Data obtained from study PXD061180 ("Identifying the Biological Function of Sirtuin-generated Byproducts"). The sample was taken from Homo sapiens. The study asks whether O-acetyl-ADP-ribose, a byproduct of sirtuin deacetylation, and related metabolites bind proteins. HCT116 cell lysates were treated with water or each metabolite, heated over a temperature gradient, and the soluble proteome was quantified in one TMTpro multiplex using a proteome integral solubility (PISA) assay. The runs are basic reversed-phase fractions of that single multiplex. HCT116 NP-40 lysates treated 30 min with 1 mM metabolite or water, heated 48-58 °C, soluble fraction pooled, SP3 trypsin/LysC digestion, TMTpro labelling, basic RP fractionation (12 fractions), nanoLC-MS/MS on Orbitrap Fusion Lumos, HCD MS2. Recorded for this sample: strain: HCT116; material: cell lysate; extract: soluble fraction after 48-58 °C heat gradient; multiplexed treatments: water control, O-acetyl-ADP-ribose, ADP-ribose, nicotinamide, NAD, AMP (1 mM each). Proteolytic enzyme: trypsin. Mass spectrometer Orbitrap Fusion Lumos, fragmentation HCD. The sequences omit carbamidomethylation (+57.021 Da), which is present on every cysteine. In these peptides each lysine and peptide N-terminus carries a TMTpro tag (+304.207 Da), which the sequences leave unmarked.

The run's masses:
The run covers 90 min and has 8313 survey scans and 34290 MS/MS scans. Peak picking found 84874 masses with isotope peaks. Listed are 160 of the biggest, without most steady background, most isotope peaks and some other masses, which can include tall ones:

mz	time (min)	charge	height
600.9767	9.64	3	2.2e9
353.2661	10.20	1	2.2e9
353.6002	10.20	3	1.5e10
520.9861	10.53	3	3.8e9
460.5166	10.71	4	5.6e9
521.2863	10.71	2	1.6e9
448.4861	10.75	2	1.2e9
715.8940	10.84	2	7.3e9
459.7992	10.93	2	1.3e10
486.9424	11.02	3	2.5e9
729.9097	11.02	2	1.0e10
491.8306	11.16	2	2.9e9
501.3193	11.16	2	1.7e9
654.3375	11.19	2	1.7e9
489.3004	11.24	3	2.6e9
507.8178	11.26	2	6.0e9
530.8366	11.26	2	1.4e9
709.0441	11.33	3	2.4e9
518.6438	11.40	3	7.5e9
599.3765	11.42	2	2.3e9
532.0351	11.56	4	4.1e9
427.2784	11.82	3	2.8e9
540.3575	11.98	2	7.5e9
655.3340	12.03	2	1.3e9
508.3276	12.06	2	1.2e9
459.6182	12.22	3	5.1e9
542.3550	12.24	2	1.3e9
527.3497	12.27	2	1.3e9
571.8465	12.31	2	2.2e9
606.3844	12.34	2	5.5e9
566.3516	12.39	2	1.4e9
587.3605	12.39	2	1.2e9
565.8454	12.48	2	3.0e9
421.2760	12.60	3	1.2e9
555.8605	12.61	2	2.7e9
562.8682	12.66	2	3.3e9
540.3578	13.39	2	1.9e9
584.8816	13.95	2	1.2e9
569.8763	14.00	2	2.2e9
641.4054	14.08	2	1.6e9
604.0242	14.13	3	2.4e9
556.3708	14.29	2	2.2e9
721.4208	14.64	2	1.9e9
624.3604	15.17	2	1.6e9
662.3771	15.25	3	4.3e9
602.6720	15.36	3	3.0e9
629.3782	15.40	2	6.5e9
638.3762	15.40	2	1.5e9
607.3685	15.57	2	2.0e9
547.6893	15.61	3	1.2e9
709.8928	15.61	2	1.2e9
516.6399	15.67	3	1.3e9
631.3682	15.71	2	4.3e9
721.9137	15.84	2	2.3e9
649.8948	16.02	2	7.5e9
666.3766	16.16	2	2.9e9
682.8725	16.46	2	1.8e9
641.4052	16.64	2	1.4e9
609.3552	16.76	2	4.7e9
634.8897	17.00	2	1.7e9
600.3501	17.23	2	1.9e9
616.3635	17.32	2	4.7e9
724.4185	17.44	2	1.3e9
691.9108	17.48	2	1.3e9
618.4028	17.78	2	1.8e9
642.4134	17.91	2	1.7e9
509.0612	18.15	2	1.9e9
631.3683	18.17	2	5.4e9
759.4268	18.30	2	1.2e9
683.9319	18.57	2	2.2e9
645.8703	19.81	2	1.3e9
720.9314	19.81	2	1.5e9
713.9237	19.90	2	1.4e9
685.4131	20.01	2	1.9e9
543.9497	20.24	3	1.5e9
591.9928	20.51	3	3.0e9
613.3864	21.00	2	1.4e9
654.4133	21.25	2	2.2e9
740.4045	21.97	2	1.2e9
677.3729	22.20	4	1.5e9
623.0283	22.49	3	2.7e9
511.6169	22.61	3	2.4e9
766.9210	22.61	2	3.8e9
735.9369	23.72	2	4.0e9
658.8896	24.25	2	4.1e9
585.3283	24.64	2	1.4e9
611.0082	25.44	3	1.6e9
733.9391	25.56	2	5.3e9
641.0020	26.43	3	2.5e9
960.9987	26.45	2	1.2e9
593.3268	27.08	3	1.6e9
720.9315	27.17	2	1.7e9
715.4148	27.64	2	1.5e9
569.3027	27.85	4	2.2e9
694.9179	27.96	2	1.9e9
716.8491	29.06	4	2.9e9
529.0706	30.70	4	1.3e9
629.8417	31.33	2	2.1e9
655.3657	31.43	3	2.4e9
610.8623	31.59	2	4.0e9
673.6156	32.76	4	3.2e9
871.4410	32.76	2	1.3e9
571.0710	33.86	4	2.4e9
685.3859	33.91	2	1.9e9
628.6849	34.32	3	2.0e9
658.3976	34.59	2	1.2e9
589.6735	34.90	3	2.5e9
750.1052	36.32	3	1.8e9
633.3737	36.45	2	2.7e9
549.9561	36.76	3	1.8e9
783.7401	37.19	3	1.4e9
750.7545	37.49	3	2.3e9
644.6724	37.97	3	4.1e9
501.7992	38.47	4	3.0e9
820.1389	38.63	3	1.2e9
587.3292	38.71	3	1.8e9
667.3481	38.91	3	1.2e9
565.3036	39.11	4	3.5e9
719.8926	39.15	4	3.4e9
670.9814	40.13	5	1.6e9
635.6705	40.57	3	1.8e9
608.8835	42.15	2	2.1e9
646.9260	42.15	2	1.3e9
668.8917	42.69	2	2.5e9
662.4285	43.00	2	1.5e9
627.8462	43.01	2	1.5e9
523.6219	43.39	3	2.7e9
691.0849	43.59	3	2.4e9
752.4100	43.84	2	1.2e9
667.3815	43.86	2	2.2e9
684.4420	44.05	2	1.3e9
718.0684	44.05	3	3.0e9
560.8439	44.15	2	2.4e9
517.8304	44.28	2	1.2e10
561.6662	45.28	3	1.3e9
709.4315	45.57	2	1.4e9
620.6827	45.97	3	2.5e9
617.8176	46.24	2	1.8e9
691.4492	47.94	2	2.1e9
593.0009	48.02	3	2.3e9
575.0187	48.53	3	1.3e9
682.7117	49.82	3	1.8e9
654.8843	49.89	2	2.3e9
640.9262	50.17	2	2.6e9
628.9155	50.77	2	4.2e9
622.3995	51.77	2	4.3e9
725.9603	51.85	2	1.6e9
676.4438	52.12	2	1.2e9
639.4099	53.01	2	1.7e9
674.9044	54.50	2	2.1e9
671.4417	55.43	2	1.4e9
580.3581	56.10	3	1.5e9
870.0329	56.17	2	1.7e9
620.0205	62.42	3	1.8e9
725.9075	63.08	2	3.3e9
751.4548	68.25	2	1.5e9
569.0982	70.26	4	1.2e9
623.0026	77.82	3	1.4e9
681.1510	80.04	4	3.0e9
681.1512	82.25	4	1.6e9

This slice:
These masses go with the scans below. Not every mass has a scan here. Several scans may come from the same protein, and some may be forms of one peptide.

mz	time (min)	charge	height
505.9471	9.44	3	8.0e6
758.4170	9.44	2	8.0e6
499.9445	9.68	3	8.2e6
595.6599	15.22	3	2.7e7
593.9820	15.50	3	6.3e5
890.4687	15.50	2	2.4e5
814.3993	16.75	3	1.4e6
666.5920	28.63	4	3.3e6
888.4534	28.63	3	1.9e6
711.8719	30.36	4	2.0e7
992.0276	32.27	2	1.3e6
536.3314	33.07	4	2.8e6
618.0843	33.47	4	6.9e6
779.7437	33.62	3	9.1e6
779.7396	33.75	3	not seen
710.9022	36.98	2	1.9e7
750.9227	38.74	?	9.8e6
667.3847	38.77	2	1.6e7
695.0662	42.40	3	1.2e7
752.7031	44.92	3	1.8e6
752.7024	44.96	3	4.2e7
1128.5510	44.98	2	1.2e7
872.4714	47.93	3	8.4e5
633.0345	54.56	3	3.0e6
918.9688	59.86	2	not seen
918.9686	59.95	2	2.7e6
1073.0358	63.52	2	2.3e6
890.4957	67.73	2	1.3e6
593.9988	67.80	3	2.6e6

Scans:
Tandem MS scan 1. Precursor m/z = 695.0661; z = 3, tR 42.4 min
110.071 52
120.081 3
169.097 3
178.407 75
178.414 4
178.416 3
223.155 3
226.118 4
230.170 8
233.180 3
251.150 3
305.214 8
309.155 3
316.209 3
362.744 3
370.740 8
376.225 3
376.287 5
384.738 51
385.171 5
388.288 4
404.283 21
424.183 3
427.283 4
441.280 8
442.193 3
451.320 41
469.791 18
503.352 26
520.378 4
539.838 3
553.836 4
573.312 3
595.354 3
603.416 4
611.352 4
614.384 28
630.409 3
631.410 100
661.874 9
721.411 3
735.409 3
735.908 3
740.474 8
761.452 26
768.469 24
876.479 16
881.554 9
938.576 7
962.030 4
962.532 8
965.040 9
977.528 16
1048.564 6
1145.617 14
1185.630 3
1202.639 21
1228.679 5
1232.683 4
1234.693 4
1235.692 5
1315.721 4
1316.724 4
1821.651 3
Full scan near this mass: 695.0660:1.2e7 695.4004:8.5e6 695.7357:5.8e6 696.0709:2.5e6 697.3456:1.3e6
Marked peaks: 451.320 (y1+ +K); 614.384 (y2+ +Y); 761.452 (y3+ +F); 876.479 (y4+ +D); 977.528 (y5+ +T); 1048.564 (y6+ +A); 1145.617 (y7+ +P); 573.312 (y7++); 1202.639 (y8+ +G); 1315.721 (y9+ +L); 404.283 (b1+ +V); 503.352 (b2+ +V); 631.410 (b3+ +Q); 768.469 (b4+ +H); 384.738 (b4++); 881.554 (b5+ +L); 441.280 (b5++); 938.576 (b6+ +G); 469.791 (b6++); 553.836 (b8++ +PA); 661.874 (b10++ +TD); 735.409 (b11++ +F); 376.225 (b4-NH3++); 595.354 (b9-H2O++); 376.287 (a1+); 603.416 (a3+); 740.474 (a4+); 169.097 (PA internal); 223.155 (HL-CO internal); 226.118 (GPA internal); 251.150 (HL internal); 385.171 (PATD internal); 110.071 (imm(H)); 120.081 (imm(F)); 305.214 (cleaved tag); 735.908 (b11++ 13C); 1316.724 (y9+ 13C)
First choice: VVQHLGPATDFYK
Reliability: firm, 99%

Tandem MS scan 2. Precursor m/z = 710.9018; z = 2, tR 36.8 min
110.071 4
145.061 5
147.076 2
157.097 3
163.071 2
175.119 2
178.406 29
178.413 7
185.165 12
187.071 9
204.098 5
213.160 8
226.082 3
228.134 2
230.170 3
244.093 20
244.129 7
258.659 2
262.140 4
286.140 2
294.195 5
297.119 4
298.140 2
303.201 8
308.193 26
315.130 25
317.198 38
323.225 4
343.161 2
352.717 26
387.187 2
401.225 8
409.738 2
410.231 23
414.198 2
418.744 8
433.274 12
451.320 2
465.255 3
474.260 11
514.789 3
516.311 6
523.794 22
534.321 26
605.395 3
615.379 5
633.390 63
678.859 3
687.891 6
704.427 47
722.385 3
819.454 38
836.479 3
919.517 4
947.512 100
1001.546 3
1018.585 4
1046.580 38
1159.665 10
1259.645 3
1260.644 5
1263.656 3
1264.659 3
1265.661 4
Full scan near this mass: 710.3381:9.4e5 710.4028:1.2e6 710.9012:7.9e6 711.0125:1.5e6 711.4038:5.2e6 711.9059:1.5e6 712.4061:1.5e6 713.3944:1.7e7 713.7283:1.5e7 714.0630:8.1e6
Marked peaks: 163.071 (y2+ +GS); 262.140 (y3+ +V); 433.274 (b1+ +Q); 534.321 (b2+ +T); 633.390 (b3+ +V); 704.427 (b4+ +A); 819.454 (b5+ +D); 947.512 (b6+ +Q); 1046.580 (b7+ +V); 1159.665 (b8+ +L); 145.061 (y2-H2O+); 244.129 (y3-H2O+); 516.311 (b2-H2O+); 615.379 (b3-H2O+); 605.395 (a3+); 919.517 (a6+); 1018.585 (a7+); 157.097 (VG internal); 185.165 (VL-CO internal); 187.071 (AD internal); 213.160 (VL internal); 228.134 (QV internal); 244.093 (DQ internal); 286.140 (VAD internal); 315.130 (ADQ internal); 343.161 (DQV internal); 387.187 (TVAD internal); 414.198 (VADQ internal)
First choice: QTVADQVLVGS
Reliability: firm, 99%

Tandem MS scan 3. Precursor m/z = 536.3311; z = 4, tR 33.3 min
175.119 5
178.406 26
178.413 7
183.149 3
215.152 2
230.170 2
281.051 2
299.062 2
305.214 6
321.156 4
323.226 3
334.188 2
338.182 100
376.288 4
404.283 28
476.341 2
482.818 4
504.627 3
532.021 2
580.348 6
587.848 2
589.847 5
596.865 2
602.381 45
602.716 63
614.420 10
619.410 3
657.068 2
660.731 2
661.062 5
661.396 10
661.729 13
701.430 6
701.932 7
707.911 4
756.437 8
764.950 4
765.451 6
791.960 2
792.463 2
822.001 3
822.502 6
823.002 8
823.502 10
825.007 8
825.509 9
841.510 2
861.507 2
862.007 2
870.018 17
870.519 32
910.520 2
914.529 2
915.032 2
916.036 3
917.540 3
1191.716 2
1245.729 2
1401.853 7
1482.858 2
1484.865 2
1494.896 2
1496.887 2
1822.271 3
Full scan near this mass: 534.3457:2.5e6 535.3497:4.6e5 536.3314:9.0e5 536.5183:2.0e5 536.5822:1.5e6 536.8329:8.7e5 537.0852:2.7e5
Marked peaks: 175.119 (y1+ +R); 338.182 (y2+ +Y); 589.847 (y7++); 764.950 (y10++ +PPR); 870.018 (y12++ +PI); 580.348 (y12+++); 404.283 (b1+ +V); 614.420 (b3+ +PI); 482.818 (b6++ +PPR); 602.381 (b11+++); 321.156 (y2-NH3+); 707.911 (y9-NH3++); 756.437 (y10-NH3++); 861.507 (y12-NH3++); 376.288 (a1+); 841.510 (PVKPD internal); 305.214 (cleaved tag); 602.716 (b11+++ 13C); 765.451 (y10++ 13C); 862.007 (y12-NH3++ 13C); 870.519 (y12++ 13C)
First choice: VPIPPRPVKPDYR
Reliability: good, 90%

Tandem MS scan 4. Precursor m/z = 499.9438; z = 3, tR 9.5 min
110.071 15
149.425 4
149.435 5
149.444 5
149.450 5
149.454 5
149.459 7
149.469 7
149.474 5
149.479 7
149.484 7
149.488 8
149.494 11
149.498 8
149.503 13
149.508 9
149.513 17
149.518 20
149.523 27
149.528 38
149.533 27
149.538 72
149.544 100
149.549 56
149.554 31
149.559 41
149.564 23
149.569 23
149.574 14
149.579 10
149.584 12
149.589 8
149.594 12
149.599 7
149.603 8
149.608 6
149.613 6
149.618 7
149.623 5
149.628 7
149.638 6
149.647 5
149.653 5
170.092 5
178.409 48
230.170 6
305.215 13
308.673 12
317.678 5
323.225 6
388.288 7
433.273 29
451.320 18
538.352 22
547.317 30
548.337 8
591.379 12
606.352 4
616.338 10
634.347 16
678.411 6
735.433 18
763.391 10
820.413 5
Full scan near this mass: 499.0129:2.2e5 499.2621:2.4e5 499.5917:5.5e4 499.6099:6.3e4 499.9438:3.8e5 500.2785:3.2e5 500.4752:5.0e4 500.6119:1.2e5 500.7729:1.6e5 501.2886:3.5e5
Marked peaks: 451.320 (y1+ +K); 538.352 (y2+ +S); 678.411 (y4+ +S[Dehydrated]A); 735.433 (y5+ +G); 433.273 (b1+ +Q); 547.317 (b2+ +N); 634.347 (b3+ +S); 763.391 (b4+ +E); 820.413 (b5+ +G); 591.379 (y3-H2O+); 616.338 (b3-H2O+); 606.352 (a3+); 305.215 (cleaved tag)
First choice: QNSEGS[Dehydrated]ASK
Reliability: fair, 65%
Other candidates: QNSEGSAS[Dehydrated]K - speculative, 5%; none of these - speculative, 30%

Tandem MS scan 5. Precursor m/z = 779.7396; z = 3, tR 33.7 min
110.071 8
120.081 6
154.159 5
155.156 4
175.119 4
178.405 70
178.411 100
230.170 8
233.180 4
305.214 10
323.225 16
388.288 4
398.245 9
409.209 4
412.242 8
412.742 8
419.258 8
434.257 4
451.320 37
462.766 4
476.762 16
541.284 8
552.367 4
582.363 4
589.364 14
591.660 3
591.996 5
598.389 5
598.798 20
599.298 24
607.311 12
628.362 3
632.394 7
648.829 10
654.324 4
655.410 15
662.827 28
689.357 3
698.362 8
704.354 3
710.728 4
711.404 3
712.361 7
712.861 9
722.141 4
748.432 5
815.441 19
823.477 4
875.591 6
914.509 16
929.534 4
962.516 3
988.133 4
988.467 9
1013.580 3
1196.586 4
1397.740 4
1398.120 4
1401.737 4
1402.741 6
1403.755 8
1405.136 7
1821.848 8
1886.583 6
Marked peaks: 451.320 (y1+ +K); 598.389 (y2+ +F); 655.410 (y3+ +G); 815.441 (y4+ +C); 914.509 (y5+ +V); 1013.580 (y6+ +V); 419.258 (b1+ +N); 589.364 (b3+ +LG); 823.477 (b5+ +PH); 412.242 (b5++); 476.762 (b6++ +E); 541.284 (b7++ +E); 1196.586 (b8+ +D); 598.798 (b8++); 662.827 (b9++ +Q); 712.361 (b10++ +V); 110.071 (imm(H)); 120.081 (imm(F)); 305.214 (cleaved tag); 412.742 (b5++ 13C); 599.298 (b8++ 13C); 712.861 (b10++ 13C)
First choice: NLGPHEEDQVVCGFK
Reliability: good, 90%

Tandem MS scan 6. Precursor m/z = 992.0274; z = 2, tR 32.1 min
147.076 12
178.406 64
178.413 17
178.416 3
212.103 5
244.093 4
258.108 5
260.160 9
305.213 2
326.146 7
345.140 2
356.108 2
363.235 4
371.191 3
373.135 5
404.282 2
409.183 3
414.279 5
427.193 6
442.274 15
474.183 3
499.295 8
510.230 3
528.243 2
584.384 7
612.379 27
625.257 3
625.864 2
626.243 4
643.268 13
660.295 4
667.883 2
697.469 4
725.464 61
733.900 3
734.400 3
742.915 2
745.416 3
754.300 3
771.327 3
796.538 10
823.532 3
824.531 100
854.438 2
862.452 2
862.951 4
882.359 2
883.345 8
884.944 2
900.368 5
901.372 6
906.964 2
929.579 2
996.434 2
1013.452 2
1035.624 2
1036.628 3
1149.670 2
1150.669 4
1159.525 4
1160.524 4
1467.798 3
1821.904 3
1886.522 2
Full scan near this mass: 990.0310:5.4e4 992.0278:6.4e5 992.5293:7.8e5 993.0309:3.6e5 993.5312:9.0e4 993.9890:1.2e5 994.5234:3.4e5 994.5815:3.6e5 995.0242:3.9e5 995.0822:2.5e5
Marked peaks: 147.076 (y1+ +Q); 260.160 (y2+ +L); 1159.525 (y10+); 442.274 (b1+ +H); 499.295 (b2+ +G); 612.379 (b3+ +L); 725.464 (b4+ +L); 824.531 (b5+ +V); 1035.624 (b7+ +PN); 1149.670 (b8+ +N); 625.864 (b9++ +T); 733.900 (b11++ +TD); 862.452 (b13++ +QE); 371.191 (y3-H2O+); 414.279 (a1+); 584.384 (a3+); 697.469 (a4+); 796.538 (a5+); 212.103 (PN internal); 244.093 (DQ internal); 258.108 (QE internal); 326.146 (PNN internal); 345.140 (TDQ internal); 373.135 (DQE internal); 427.193 (PNNT internal); 474.183 (TDQE internal); 528.243 (PNNTT internal); 643.268 (PNNTTD internal); 305.213 (cleaved tag); 734.400 (b11++ 13C); 862.951 (b13++ 13C); 1160.524 (y10+ 13C)
First choice: HGLLVPNNTTDQELQ
Reliability: firm, 99%

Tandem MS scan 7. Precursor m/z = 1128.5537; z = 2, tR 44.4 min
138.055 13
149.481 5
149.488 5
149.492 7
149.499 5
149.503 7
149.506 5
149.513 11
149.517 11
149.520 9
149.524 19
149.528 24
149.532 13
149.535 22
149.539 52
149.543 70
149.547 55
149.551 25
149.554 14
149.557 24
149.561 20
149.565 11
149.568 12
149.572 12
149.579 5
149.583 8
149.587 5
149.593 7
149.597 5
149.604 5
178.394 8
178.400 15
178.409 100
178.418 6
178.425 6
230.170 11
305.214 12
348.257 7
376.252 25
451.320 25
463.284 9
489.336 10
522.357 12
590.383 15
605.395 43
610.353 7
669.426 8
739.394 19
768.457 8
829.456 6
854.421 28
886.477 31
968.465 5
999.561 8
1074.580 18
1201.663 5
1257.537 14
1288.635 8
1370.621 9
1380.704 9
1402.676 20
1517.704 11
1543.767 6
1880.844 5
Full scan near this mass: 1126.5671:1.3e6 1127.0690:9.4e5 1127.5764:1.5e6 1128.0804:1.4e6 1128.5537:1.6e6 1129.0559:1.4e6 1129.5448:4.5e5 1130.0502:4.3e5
Marked peaks: 451.320 (y1+ +K); 522.357 (y2+ +A); 669.426 (y3+ +F); 829.456 (y4+ +C); 886.477 (y5+ +G); 999.561 (y6+ +I); 1288.635 (y8+ +CE); 1402.676 (y9+ +N); 1517.704 (y10+ +N[Deamidated]); 1880.844 (y13+ +SFE); 376.252 (b1+ +A); 463.284 (b2+ +S); 610.353 (b3+ +F); 739.394 (b4+ +E); 854.421 (b5+ +N[Deamidated]); 968.465 (b6+ +N); 1257.537 (b8+ +CE); 1370.621 (b9+ +I); 348.257 (a1+); 305.214 (cleaved tag)
First choice: ASFEN[Deamidated]NCEIGCFAK
Reliability: firm, 99%

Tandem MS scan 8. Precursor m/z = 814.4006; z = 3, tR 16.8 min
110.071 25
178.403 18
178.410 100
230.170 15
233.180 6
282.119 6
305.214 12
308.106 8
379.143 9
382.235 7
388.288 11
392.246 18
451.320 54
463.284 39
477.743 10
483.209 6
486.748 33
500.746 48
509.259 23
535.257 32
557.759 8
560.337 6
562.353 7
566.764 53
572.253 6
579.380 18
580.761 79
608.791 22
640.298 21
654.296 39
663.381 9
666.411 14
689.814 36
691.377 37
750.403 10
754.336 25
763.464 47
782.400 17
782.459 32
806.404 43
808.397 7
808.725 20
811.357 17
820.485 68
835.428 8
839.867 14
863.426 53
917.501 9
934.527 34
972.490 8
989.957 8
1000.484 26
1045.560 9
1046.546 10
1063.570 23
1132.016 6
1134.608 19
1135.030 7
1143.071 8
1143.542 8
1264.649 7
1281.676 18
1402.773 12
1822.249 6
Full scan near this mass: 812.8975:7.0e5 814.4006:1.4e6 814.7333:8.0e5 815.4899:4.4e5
Marked peaks: 451.320 (y1+ +K); 579.380 (y2+ +Q); 666.411 (y3+ +S); 763.464 (y4+ +P); 382.235 (y4++); 820.485 (y5+ +G); 934.527 (y6+ +N); 1063.570 (y7+ +E); 1134.608 (y8+ +A); 1281.676 (y9+ +F); 989.957 (y15++); 392.246 (b1+ +S); 463.284 (b2+ +A); 560.337 (b3+ +P); 691.377 (b4+ +M); 806.404 (b5+ +N[Deamidated]); 863.426 (b6+ +G); 1000.484 (b7+ +H); 500.746 (b7++); 580.761 (b8++ +C); 654.296 (b9++ +F); 689.814 (b10++ +A); 754.336 (b11++ +E); 811.357 (b12++ +N); 839.867 (b13++ +G); 562.353 (y2-NH3+); 917.501 (y6-NH3+); 1045.560 (y7-H2O+); 1046.546 (y7-NH3+); 1264.649 (y9-NH3+); 572.253 (b8-NH3++); 663.381 (a4+); 835.428 (a6+); 972.490 (a7+); 808.397 (p-H2O+++); 808.725 (p-NH3+++); 308.106 (CF internal); 379.143 (CFA internal); 110.071 (imm(H)); 305.214 (cleaved tag)
First choice: SAPMN[Deamidated]GHCFAENGPSQK
Reliability: firm, 99%

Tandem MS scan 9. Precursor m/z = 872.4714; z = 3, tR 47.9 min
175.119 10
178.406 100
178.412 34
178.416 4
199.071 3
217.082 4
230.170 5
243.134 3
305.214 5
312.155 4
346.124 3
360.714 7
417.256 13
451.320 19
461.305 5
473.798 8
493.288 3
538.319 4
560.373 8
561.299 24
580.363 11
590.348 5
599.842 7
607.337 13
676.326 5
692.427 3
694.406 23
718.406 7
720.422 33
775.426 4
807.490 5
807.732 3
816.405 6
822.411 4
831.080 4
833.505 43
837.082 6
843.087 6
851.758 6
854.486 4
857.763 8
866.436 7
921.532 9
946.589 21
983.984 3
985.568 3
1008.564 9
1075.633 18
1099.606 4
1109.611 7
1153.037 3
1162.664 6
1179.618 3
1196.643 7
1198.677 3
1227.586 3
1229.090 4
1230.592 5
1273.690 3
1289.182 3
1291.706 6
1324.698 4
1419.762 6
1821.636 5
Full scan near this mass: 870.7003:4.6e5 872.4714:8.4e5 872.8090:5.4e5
Marked peaks: 451.320 (y1+ +K); 580.363 (y2+ +E); 694.406 (y3+ +N); 807.490 (y4+ +L); 921.532 (y5+ +N); 1008.564 (y6+ +S); 1109.611 (y7+ +T); 1196.643 (y8+ +S); 1324.698 (y9+ +Q); 607.337 (b3+ +TSN); 720.422 (b4+ +L); 833.505 (b5+ +L); 946.589 (b6+ +L); 1075.633 (b7+ +E); 1162.664 (b8+ +S); 1291.706 (b9+ +E); 1419.762 (b10+ +Q); 1179.618 (y8-NH3+); 1273.690 (b9-H2O+); 692.427 (a4+); 199.071 (ES-H2O internal); 217.082 (ES internal); 243.134 (LE internal); 346.124 (ESE internal); 305.214 (cleaved tag)
First choice: TSNLLLESEQSTSNLNEK
Reliability: firm, 99%

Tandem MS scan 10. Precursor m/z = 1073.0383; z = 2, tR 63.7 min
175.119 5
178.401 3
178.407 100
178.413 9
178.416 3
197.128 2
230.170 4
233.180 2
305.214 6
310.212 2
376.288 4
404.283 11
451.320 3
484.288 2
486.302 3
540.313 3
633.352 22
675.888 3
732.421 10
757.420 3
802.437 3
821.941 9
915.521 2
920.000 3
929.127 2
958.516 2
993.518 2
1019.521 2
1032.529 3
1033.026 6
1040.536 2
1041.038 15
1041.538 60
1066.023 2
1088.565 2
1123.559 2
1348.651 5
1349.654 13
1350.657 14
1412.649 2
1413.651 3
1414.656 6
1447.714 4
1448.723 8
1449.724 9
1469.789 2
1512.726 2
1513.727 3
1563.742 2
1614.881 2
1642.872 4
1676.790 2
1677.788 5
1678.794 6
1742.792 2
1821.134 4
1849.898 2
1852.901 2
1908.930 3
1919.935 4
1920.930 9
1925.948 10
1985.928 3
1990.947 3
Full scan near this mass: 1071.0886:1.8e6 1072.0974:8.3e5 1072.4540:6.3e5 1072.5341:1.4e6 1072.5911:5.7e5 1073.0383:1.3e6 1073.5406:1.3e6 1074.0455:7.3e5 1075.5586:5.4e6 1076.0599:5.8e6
Marked peaks: 175.119 (y1+ +R); 486.302 (y4+ +PLT); 1412.649 (y11+); 404.283 (b1+ +V); 633.352 (b3+ +ND); 732.421 (b4+ +V); 958.516 (b6+ +PE); 993.518 (y8-CH4SO+); 1348.651 (y11-CH4SO+); 1447.714 (y12-CH4SO+); 1676.790 (y14-CH4SO+); 376.288 (a1+); 1040.536 (p-CH4SO++); 305.214 (cleaved tag); 1041.038 (p-CH4SO++ 13C); 1349.654 (y11-CH4SO+ 13C); 1350.657 (y11-CH4SO+ 13C2); 1413.651 (y11+ 13C); 1448.723 (y12-CH4SO+ 13C); 1449.724 (y12-CH4SO+ 13C2); 1677.788 (y14-CH4SO+ 13C); 1678.794 (y14-CH4SO+ 13C2)
First choice: VNDVPEEFM[Oxidation]YNPLTR with an M+1 precursor
Reliability: fair, 75%
Other candidates: none of these - speculative, 25%

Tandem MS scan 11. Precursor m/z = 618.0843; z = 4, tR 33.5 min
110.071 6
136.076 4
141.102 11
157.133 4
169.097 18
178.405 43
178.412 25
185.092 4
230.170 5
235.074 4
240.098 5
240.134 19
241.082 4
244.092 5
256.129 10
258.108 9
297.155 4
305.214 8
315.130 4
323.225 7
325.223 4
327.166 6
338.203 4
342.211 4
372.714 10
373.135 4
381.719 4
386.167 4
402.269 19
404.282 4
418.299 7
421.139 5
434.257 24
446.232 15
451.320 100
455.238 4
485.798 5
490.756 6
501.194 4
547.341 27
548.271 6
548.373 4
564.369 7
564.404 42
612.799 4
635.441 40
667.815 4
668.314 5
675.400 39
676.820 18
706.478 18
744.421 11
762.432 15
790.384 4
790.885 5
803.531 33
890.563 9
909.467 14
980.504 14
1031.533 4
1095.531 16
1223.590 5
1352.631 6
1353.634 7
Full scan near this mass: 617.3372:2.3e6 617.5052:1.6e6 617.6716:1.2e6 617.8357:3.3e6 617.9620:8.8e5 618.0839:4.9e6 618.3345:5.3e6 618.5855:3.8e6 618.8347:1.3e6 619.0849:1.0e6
Marked peaks: 451.320 (y1+ +K); 564.404 (y2+ +I); 635.441 (y3+ +A); 706.478 (y4+ +A); 803.531 (y5+ +P); 402.269 (y5++); 890.563 (y6+ +S); 434.257 (b1+ +E); 547.341 (b2+ +L); 675.400 (b3+ +Q); 762.432 (b4+ +S); 909.467 (b5+ +M[Oxidation]); 980.504 (b6+ +A); 1095.531 (b7+ +D); 1223.590 (b8+ +Q); 1352.631 (b9+ +E); 744.421 (b4-H2O+); 1031.533 (b7-CH4SO+); 141.102 (PA-CO internal); 169.097 (PA internal); 185.092 (SP internal); 235.074 (SM[Oxidation] internal); 240.098 (QE-H2O internal); 240.134 (PAA internal); 244.092 (DQ internal); 256.129 (SPA internal); 258.108 (QE internal); 315.130 (ADQ internal); 327.166 (SPAA internal); 373.135 (DQE internal); 386.167 (QEQ internal); 421.139 (SM[Oxidation]AD internal); 501.194 (DQEQ internal); 305.214 (cleaved tag); 1353.634 (b9+ 13C)
First choice: ELQSM[Oxidation]ADQEQVSPAAIK
Reliability: firm, 99%

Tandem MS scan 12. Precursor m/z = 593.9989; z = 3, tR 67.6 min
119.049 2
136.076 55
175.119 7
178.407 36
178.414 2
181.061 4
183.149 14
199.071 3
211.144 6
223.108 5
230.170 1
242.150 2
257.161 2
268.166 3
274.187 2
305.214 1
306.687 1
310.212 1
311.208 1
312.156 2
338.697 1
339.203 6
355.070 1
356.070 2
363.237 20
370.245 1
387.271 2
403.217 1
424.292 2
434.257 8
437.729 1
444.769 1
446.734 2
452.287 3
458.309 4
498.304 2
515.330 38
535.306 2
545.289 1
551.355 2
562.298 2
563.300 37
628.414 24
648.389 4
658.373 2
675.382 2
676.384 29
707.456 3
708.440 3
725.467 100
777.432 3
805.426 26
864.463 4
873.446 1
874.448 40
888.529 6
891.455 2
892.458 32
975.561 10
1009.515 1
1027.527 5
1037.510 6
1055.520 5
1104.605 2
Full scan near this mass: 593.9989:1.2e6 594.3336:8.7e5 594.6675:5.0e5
Marked peaks: 175.119 (y1+ +R); 274.187 (y2+ +V); 387.271 (y3+ +I); 458.309 (y4+ +A); 515.330 (y5+ +G); 628.414 (y6+ +L); 725.467 (y7+ +P); 363.237 (y7++); 888.529 (y8+ +Y); 444.769 (y8++); 975.561 (y9+ +S); 1104.605 (y10+ +E); 434.257 (b1+ +E); 563.300 (b2+ +E); 676.384 (b3+ +L); 805.426 (b4+ +E); 892.458 (b5+ +S); 1055.520 (b6+ +Y); 257.161 (y2-NH3+); 370.245 (y3-NH3+); 498.304 (y5-NH3+); 708.440 (y7-NH3+); 545.289 (b2-H2O+); 658.373 (b3-H2O+); 874.448 (b5-H2O+); 1037.510 (b6-H2O+); 535.306 (a2+); 648.389 (a3+); 777.432 (a4+); 864.463 (a5+); 1027.527 (a6+); 183.149 (PL-CO internal); 211.144 (PL internal); 242.150 (LGA internal); 268.166 (PLG internal); 339.203 (PLGA internal); 452.287 (PLGAI internal); 551.355 (PLGAIV internal); 136.076 (imm(Y)); 305.214 (cleaved tag)
First choice: EELESYPLGAIVR
Reliability: firm, 99%

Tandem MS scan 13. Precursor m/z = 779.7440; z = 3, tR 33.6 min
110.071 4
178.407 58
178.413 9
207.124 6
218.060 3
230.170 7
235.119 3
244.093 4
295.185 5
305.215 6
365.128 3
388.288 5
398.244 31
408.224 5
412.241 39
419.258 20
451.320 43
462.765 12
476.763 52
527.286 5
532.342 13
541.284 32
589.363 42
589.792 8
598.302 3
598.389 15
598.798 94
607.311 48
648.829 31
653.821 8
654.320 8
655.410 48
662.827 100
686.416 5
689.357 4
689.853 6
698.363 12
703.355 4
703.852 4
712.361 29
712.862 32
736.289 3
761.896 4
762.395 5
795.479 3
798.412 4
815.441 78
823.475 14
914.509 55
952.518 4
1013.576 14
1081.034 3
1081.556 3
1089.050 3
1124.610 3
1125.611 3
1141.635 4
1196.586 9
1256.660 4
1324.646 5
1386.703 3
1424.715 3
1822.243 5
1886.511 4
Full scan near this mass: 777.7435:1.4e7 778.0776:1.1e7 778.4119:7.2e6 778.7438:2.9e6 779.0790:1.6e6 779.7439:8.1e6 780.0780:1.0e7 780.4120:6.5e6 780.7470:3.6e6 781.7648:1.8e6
The same precursor as scan 5 and at about the same time. The peaks in common include scan 5's b9++, b10++, y1+, y2+, y3+, y4+, y5+ and y6+.
Marked peaks: 451.320 (y1+ +K); 598.389 (y2+ +F); 655.410 (y3+ +G); 815.441 (y4+ +C); 408.224 (y4++); 914.509 (y5+ +V); 1013.576 (y6+ +V); 1141.635 (y7+ +Q); 1256.660 (y8+ +D); 419.258 (b1+ +N); 532.342 (b2+ +L); 589.363 (b3+ +G); 686.416 (b4+ +P); 823.475 (b5+ +H); 412.241 (b5++); 952.518 (b6+ +E); 476.763 (b6++); 1081.556 (b7+ +E); 541.284 (b7++); 1196.586 (b8+ +D); 598.798 (b8++); 1324.646 (b9+ +Q); 662.827 (b9++); 712.361 (b10++ +V); 761.896 (b11++ +V); 798.412 (y4-NH3+); 1124.610 (y7-NH3+); 589.792 (b8-H2O++); 653.821 (b9-H2O++); 654.320 (b9-NH3++); 703.355 (b10-H2O++); 703.852 (b10-NH3++); 795.479 (a5+); 207.124 (PH-CO internal); 218.060 (CG internal); 235.119 (PH internal); 244.093 (DQ internal); 365.128 (CGF internal); 736.289 (PHEEDQ internal); 110.071 (imm(H)); 305.215 (cleaved tag); 712.862 (b10++ 13C); 762.395 (b11++ 13C); 1125.611 (y7-NH3+ 13C)
First choice: NLGPHEEDQVVCGFK
Reliability: firm, 99%

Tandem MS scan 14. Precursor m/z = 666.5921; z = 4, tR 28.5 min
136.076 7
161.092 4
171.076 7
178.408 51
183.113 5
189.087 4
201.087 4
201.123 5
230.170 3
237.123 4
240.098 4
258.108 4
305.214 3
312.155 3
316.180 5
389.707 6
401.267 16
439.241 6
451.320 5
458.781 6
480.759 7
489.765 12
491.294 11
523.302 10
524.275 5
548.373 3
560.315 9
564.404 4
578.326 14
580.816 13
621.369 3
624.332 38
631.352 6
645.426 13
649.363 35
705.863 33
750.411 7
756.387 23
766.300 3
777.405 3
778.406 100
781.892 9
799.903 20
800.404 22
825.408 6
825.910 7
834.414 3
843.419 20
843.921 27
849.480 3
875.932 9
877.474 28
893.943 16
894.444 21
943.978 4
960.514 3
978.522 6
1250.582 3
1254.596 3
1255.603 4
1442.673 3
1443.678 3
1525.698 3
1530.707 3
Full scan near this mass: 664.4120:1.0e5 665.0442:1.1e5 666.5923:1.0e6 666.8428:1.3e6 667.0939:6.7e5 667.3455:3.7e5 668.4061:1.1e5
Marked peaks: 451.320 (y1+ +K); 548.373 (y2+ +P); 645.426 (y3+ +P); 401.267 (y4++ +R); 458.781 (y5++ +D); 523.302 (y6++ +E); 580.816 (y7++ +D); 624.332 (y8++ +S); 705.863 (y9++ +Y); 756.387 (y10++ +T); 799.903 (y11++ +S); 843.419 (y12++ +S); 893.943 (y13++ +T); 491.294 (b1+ +W); 578.326 (b2+ +S); 649.363 (b3+ +A); 778.406 (b4+ +E); 877.474 (b5+ +V); 978.522 (b6+ +T); 834.414 (y12-H2O++); 560.315 (b2-H2O+); 631.352 (b3-H2O+); 960.514 (b6-H2O+); 621.369 (a3+); 750.411 (a4+); 849.480 (a5+); 161.092 (TS-CO internal); 171.076 (TS-H2O internal); 183.113 (VT-H2O internal); 189.087 (TS internal); 201.087 (AE internal); 201.123 (VT internal); 136.076 (imm(Y)); 305.214 (cleaved tag); 800.404 (y11++ 13C); 843.921 (y12++ 13C); 894.444 (y13++ 13C)
First choice: WSAEVTSSTYSDEDRPPK
Reliability: firm, 99%

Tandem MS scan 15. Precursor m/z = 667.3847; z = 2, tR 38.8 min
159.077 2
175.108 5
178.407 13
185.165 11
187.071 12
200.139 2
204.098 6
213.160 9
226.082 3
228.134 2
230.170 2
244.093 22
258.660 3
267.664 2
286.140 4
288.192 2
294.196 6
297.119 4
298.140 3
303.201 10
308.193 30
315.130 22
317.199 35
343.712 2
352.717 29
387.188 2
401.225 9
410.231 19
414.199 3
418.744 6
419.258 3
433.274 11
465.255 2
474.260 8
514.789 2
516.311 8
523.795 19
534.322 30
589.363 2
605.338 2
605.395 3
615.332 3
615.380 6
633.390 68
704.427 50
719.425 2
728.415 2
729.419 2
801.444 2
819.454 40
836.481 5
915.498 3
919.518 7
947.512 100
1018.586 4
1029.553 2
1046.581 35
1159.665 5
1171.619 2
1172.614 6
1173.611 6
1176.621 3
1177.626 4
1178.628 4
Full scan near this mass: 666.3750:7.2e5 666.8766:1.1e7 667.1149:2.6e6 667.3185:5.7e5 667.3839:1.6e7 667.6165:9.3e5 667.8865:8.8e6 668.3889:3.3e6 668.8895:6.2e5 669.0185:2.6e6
Relative to scan 2, the neutral mass is about 87.03 Da lighter. The peaks in common include that scan's b1+, b2+, b3+, b4+, b5+, b6+, b7+ and b8+. Shifted by that mass: that scan's y3+ to 175.108 (y2+ here).
Marked peaks: 175.108 (y2+ +VG); 288.192 (y3+ +L); 433.274 (b1+ +Q); 534.322 (b2+ +T); 633.390 (b3+ +V); 704.427 (b4+ +A); 819.454 (b5+ +D); 947.512 (b6+ +Q); 1046.581 (b7+ +V); 1159.665 (b8+ +L); 516.311 (b2-H2O+); 615.380 (b3-H2O+); 801.444 (b5-H2O+); 1029.553 (b7-NH3+); 605.395 (a3+); 919.518 (a6+); 1018.586 (a7+); 159.077 (AD-CO internal); 185.165 (VL-CO internal); 187.071 (AD internal); 200.139 (QV-CO internal); 213.160 (VL internal); 228.134 (QV internal); 244.093 (DQ internal); 286.140 (VAD internal); 315.130 (ADQ internal); 387.188 (TVAD internal); 414.199 (VADQ internal)
First choice: QTVADQVLVG
Reliability: firm, 99%

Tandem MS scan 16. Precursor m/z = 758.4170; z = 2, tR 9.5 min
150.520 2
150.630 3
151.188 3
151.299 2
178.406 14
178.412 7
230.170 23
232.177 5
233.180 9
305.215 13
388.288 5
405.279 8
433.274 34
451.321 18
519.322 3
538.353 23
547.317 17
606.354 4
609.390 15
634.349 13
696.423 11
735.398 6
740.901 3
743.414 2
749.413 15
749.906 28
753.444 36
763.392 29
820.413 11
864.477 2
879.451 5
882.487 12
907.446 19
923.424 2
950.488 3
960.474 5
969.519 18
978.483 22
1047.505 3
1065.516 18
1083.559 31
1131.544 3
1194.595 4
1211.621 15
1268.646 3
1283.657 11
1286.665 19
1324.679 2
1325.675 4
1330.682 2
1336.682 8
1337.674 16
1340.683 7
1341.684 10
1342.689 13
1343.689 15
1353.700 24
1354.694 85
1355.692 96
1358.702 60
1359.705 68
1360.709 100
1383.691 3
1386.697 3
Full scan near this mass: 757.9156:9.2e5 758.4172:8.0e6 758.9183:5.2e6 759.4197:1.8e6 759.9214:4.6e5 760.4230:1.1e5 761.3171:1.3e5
Marked peaks: 451.321 (y1+ +K); 538.353 (y2+ +S); 609.390 (y3+ +A); 696.423 (y4+ +S); 753.444 (y5+ +G); 882.487 (y6+ +E); 969.519 (y7+ +S); 1083.559 (y8+ +N); 433.274 (b1+ +Q); 547.317 (b2+ +N); 634.349 (b3+ +S); 763.392 (b4+ +E); 820.413 (b5+ +G); 907.446 (b6+ +S); 978.483 (b7+ +A); 1065.516 (b8+ +S); 864.477 (y6-H2O+); 960.474 (b7-H2O+); 1047.505 (b8-H2O+); 405.279 (a1+); 519.322 (a2+); 606.354 (a3+); 735.398 (a4+); 879.451 (a6+); 950.488 (a7+); 749.413 (p-H2O++); 749.906 (p-NH3++); 305.215 (cleaved tag)
First choice: QNSEGSASK
Reliability: firm, 99%

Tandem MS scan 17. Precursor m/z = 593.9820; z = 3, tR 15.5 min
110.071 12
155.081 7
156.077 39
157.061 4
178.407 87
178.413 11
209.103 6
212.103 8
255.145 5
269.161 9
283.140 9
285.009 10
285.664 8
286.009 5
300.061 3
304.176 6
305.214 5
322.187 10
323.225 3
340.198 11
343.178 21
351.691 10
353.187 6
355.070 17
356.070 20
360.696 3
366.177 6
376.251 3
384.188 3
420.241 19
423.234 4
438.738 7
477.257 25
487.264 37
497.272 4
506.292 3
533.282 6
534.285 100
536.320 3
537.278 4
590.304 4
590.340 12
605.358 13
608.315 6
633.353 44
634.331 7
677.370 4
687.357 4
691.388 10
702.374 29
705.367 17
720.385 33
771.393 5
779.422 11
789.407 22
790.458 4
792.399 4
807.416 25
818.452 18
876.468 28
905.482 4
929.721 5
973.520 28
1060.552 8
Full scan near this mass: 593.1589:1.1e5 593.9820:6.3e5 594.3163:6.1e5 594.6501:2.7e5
Marked peaks: 156.077 (y1+ +H); 269.161 (y2+ +L); 340.198 (y3+ +A); 477.257 (y4+ +H); 590.340 (y5+ +I); 691.388 (y6+ +T); 876.468 (y9+ +GGA); 438.738 (y9++); 973.520 (y10+ +P); 487.264 (y10++); 1060.552 (y11+ +S); 420.241 (b1+ +D); 534.285 (b2+ +N); 633.353 (b3+ +V); 720.385 (b4+ +S); 807.416 (b5+ +S); 322.187 (y3-H2O+); 702.374 (b4-H2O+); 789.407 (b5-H2O+); 506.292 (a2+); 605.358 (a3+); 779.422 (a5+); 155.081 (PG internal); 209.103 (HA internal); 212.103 (PGG internal); 283.140 (PGGA internal); 384.188 (PGGAT internal); 423.234 (ATIH internal); 497.272 (PGGATI internal); 110.071 (imm(H)); 305.214 (cleaved tag)
First choice: DNVSSPGGATIHALH
Reliability: firm, 99%

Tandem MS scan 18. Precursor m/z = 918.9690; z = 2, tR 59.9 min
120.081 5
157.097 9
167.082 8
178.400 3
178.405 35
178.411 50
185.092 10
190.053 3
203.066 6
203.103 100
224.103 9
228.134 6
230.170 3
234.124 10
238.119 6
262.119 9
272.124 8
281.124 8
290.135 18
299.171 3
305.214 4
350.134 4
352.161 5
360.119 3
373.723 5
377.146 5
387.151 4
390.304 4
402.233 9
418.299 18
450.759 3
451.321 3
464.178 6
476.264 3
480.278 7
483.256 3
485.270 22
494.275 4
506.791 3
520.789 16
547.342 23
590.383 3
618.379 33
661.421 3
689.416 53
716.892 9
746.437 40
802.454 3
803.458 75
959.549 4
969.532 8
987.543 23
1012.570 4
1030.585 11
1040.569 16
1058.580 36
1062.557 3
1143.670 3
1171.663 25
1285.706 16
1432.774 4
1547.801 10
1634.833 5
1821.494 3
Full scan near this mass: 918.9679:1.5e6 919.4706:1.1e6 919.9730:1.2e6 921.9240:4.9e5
Marked peaks: 203.103 (y2+ +PS); 290.135 (y3+ +S); 418.299 (b1+ +L); 547.342 (b2+ +E); 618.379 (b3+ +A); 689.416 (b4+ +A); 746.437 (b5+ +G); 803.458 (b6+ +G); 987.543 (b8+ +PS); 1058.580 (b9+ +A); 1171.663 (b10+ +L); 1285.706 (b11+ +N); 1432.774 (b12+ +F); 1547.801 (b13+ +D); 1634.833 (b14+ +S); 185.092 (y2-H2O+); 272.124 (y3-H2O+); 387.151 (y4-H2O+); 969.532 (b8-H2O+); 1040.569 (b9-H2O+); 390.304 (a1+); 590.383 (a3+); 661.421 (a4+); 959.549 (a8+); 1030.585 (a9+); 1143.670 (a10+); 203.066 (DS internal); 228.134 (LN internal); 234.124 (NF-CO internal); 262.119 (NF internal); 299.171 (ALN internal); 350.134 (FDS internal); 377.146 (NFD internal); 464.178 (NFDS internal); 483.256 (PSALN internal); 120.081 (imm(F)); 305.214 (cleaved tag)
First choice: LEAAGGPSALNFDSPS
Reliability: firm, 99%

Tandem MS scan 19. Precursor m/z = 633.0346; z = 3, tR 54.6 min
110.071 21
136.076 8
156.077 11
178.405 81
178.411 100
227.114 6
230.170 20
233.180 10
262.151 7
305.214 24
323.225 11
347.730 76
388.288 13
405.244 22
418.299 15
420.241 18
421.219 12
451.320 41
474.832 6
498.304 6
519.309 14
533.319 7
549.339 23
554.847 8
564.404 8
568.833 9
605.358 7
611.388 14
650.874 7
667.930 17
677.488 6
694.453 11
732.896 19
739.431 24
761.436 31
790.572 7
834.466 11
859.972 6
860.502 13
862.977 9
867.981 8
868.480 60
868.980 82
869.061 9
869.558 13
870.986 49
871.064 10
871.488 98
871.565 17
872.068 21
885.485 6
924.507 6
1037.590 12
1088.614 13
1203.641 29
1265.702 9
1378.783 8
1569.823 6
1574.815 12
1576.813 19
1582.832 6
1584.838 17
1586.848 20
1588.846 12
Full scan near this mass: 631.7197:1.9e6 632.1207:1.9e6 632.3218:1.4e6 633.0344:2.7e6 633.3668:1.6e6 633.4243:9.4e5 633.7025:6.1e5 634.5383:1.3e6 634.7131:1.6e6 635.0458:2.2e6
Marked peaks: 451.320 (y1+ +K); 694.453 (y3+ +SR); 347.730 (y3++); 405.244 (y4++ +D); 924.507 (y5+ +D); 1037.590 (y6+ +L); 568.833 (y7++ +V); 1265.702 (y8+ +E); 1378.783 (y9+ +L); 739.431 (y10++ +V); 420.241 (b1+ +D); 519.309 (b2+ +V); 761.436 (b4+ +LE); 860.502 (b5+ +V); 1088.614 (b7+ +LD); 1203.641 (b8+ +D); 305.214 (cleaved tag)
First choice: DVLEVLDDSRK
Reliability: firm, 99%

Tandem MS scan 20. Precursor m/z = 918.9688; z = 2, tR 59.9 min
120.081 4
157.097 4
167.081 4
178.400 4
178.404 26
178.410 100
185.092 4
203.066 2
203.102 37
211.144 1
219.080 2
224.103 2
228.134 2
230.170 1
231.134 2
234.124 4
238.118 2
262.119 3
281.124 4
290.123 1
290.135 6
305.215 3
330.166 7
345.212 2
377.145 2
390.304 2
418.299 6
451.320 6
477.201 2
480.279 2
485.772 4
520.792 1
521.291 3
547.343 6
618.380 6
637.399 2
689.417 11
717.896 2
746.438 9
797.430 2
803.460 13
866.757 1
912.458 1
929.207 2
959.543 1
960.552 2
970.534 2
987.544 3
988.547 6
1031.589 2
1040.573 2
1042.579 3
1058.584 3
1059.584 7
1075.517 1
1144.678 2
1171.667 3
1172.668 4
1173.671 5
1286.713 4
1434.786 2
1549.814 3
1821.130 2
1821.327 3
Same precursor as scan 18 and at about the same time. Shared peaks include scan 18's b4+, b5+, b6+, b8+, b9+, b10+, y2+ and y3+.
Marked peaks: 203.102 (y2+ +PS); 290.135 (y3+ +S); 418.299 (b1+ +L); 547.343 (b2+ +E); 618.380 (b3+ +A); 689.417 (b4+ +A); 746.438 (b5+ +G); 803.460 (b6+ +G); 987.544 (b8+ +PS); 1058.584 (b9+ +A); 1171.667 (b10+ +L); 185.092 (y2-H2O+); 1040.573 (b9-H2O+); 390.304 (a1+); 377.145 (NFD internal); 120.081 (imm(F)); 305.215 (cleaved tag); 1172.668 (b10+ 13C); 1173.671 (b10+ 13C2)
First choice: LEAAGGPSALNFDSPS
Reliability: firm, 99%

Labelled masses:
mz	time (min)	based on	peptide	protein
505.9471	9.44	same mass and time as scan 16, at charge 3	QNSEGSASK	ERRFI1
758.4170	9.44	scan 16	QNSEGSASK	ERRFI1
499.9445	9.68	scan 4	QNSEGS[Dehydrated]ASK (uncertain)	ERRFI1, if the peptide is right
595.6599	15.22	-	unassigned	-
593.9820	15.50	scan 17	DNVSSPGGATIHALH	PYCR1
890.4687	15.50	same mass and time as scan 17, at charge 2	DNVSSPGGATIHALH	PYCR1
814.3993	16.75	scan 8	SAPMN[Deamidated]GHCFAENGPSQK	ERRFI1
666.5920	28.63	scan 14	WSAEVTSSTYSDEDRPPK	ERRFI1
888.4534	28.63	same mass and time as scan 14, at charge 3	WSAEVTSSTYSDEDRPPK	ERRFI1
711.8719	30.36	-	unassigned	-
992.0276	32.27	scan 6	HGLLVPNNTTDQELQ	EIF6
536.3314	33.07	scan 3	VPIPPRPVKPDYR	ERRFI1
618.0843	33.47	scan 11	ELQSM[Oxidation]ADQEQVSPAAIK	PYCR1
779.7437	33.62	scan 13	NLGPHEEDQVVCGFK	ERRFI1
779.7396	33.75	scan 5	NLGPHEEDQVVCGFK	ERRFI1
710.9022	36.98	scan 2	QTVADQVLVGS	EIF6
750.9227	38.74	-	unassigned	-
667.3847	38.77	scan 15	QTVADQVLVG	EIF6
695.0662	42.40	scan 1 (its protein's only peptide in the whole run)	VVQHLGPATDFYK	SEC24B (rests on one peptide)
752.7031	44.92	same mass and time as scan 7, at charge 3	ASFEN[Deamidated]NCEIGCFAK	EIF6
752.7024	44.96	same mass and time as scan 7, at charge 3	ASFEN[Deamidated]NCEIGCFAK	EIF6
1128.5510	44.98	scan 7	ASFEN[Deamidated]NCEIGCFAK	EIF6
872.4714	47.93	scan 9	TSNLLLESEQSTSNLNEK	RAD21
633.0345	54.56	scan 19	DVLEVLDDSRK	EPS8L1
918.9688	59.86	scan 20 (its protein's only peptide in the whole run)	LEAAGGPSALNFDSPS	RIOX2 (rests on one peptide)
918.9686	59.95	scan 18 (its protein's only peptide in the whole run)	LEAAGGPSALNFDSPS	RIOX2 (rests on one peptide)
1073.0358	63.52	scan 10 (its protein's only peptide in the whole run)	VNDVPEEFM[Oxidation]YNPLTR with an M+1 precursor (uncertain)	SEC24B, if the peptide is right (rests on one peptide)
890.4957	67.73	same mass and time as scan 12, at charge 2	EELESYPLGAIVR	EPS8L1
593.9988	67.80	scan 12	EELESYPLGAIVR	EPS8L1

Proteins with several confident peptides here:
- Scans 2, 6, 7 and 15: 4 peptides of Eukaryotic translation initiation factor 6 (EIF6, P56537). These scans cover residues 5-18, 68-82 and 140-150 of its 245 residues.
- Scans 3, 5, 8, 13, 14 and 16: 5 peptides of ERBB receptor feedback inhibitor 1 (ERRFI1, Q9UJM3). These scans cover residues 73-89, 102-116, 287-299, 301-318 and 367-375 of its 462 residues. Scan 4 may belong here too.
- Scans 11 and 17: 2 peptides of Pyrroline-5-carboxylate reductase 1, mitochondrial (PYCR1, P32322). These scans cover residues 229-243 and 267-283 of its 319 residues.
- Scans 12 and 19: 2 peptides of Epidermal growth factor receptor kinase substrate 8-like protein 1 (EPS8L1, Q8TE68). These scans cover residues 94-106 and 503-513 of its 723 residues.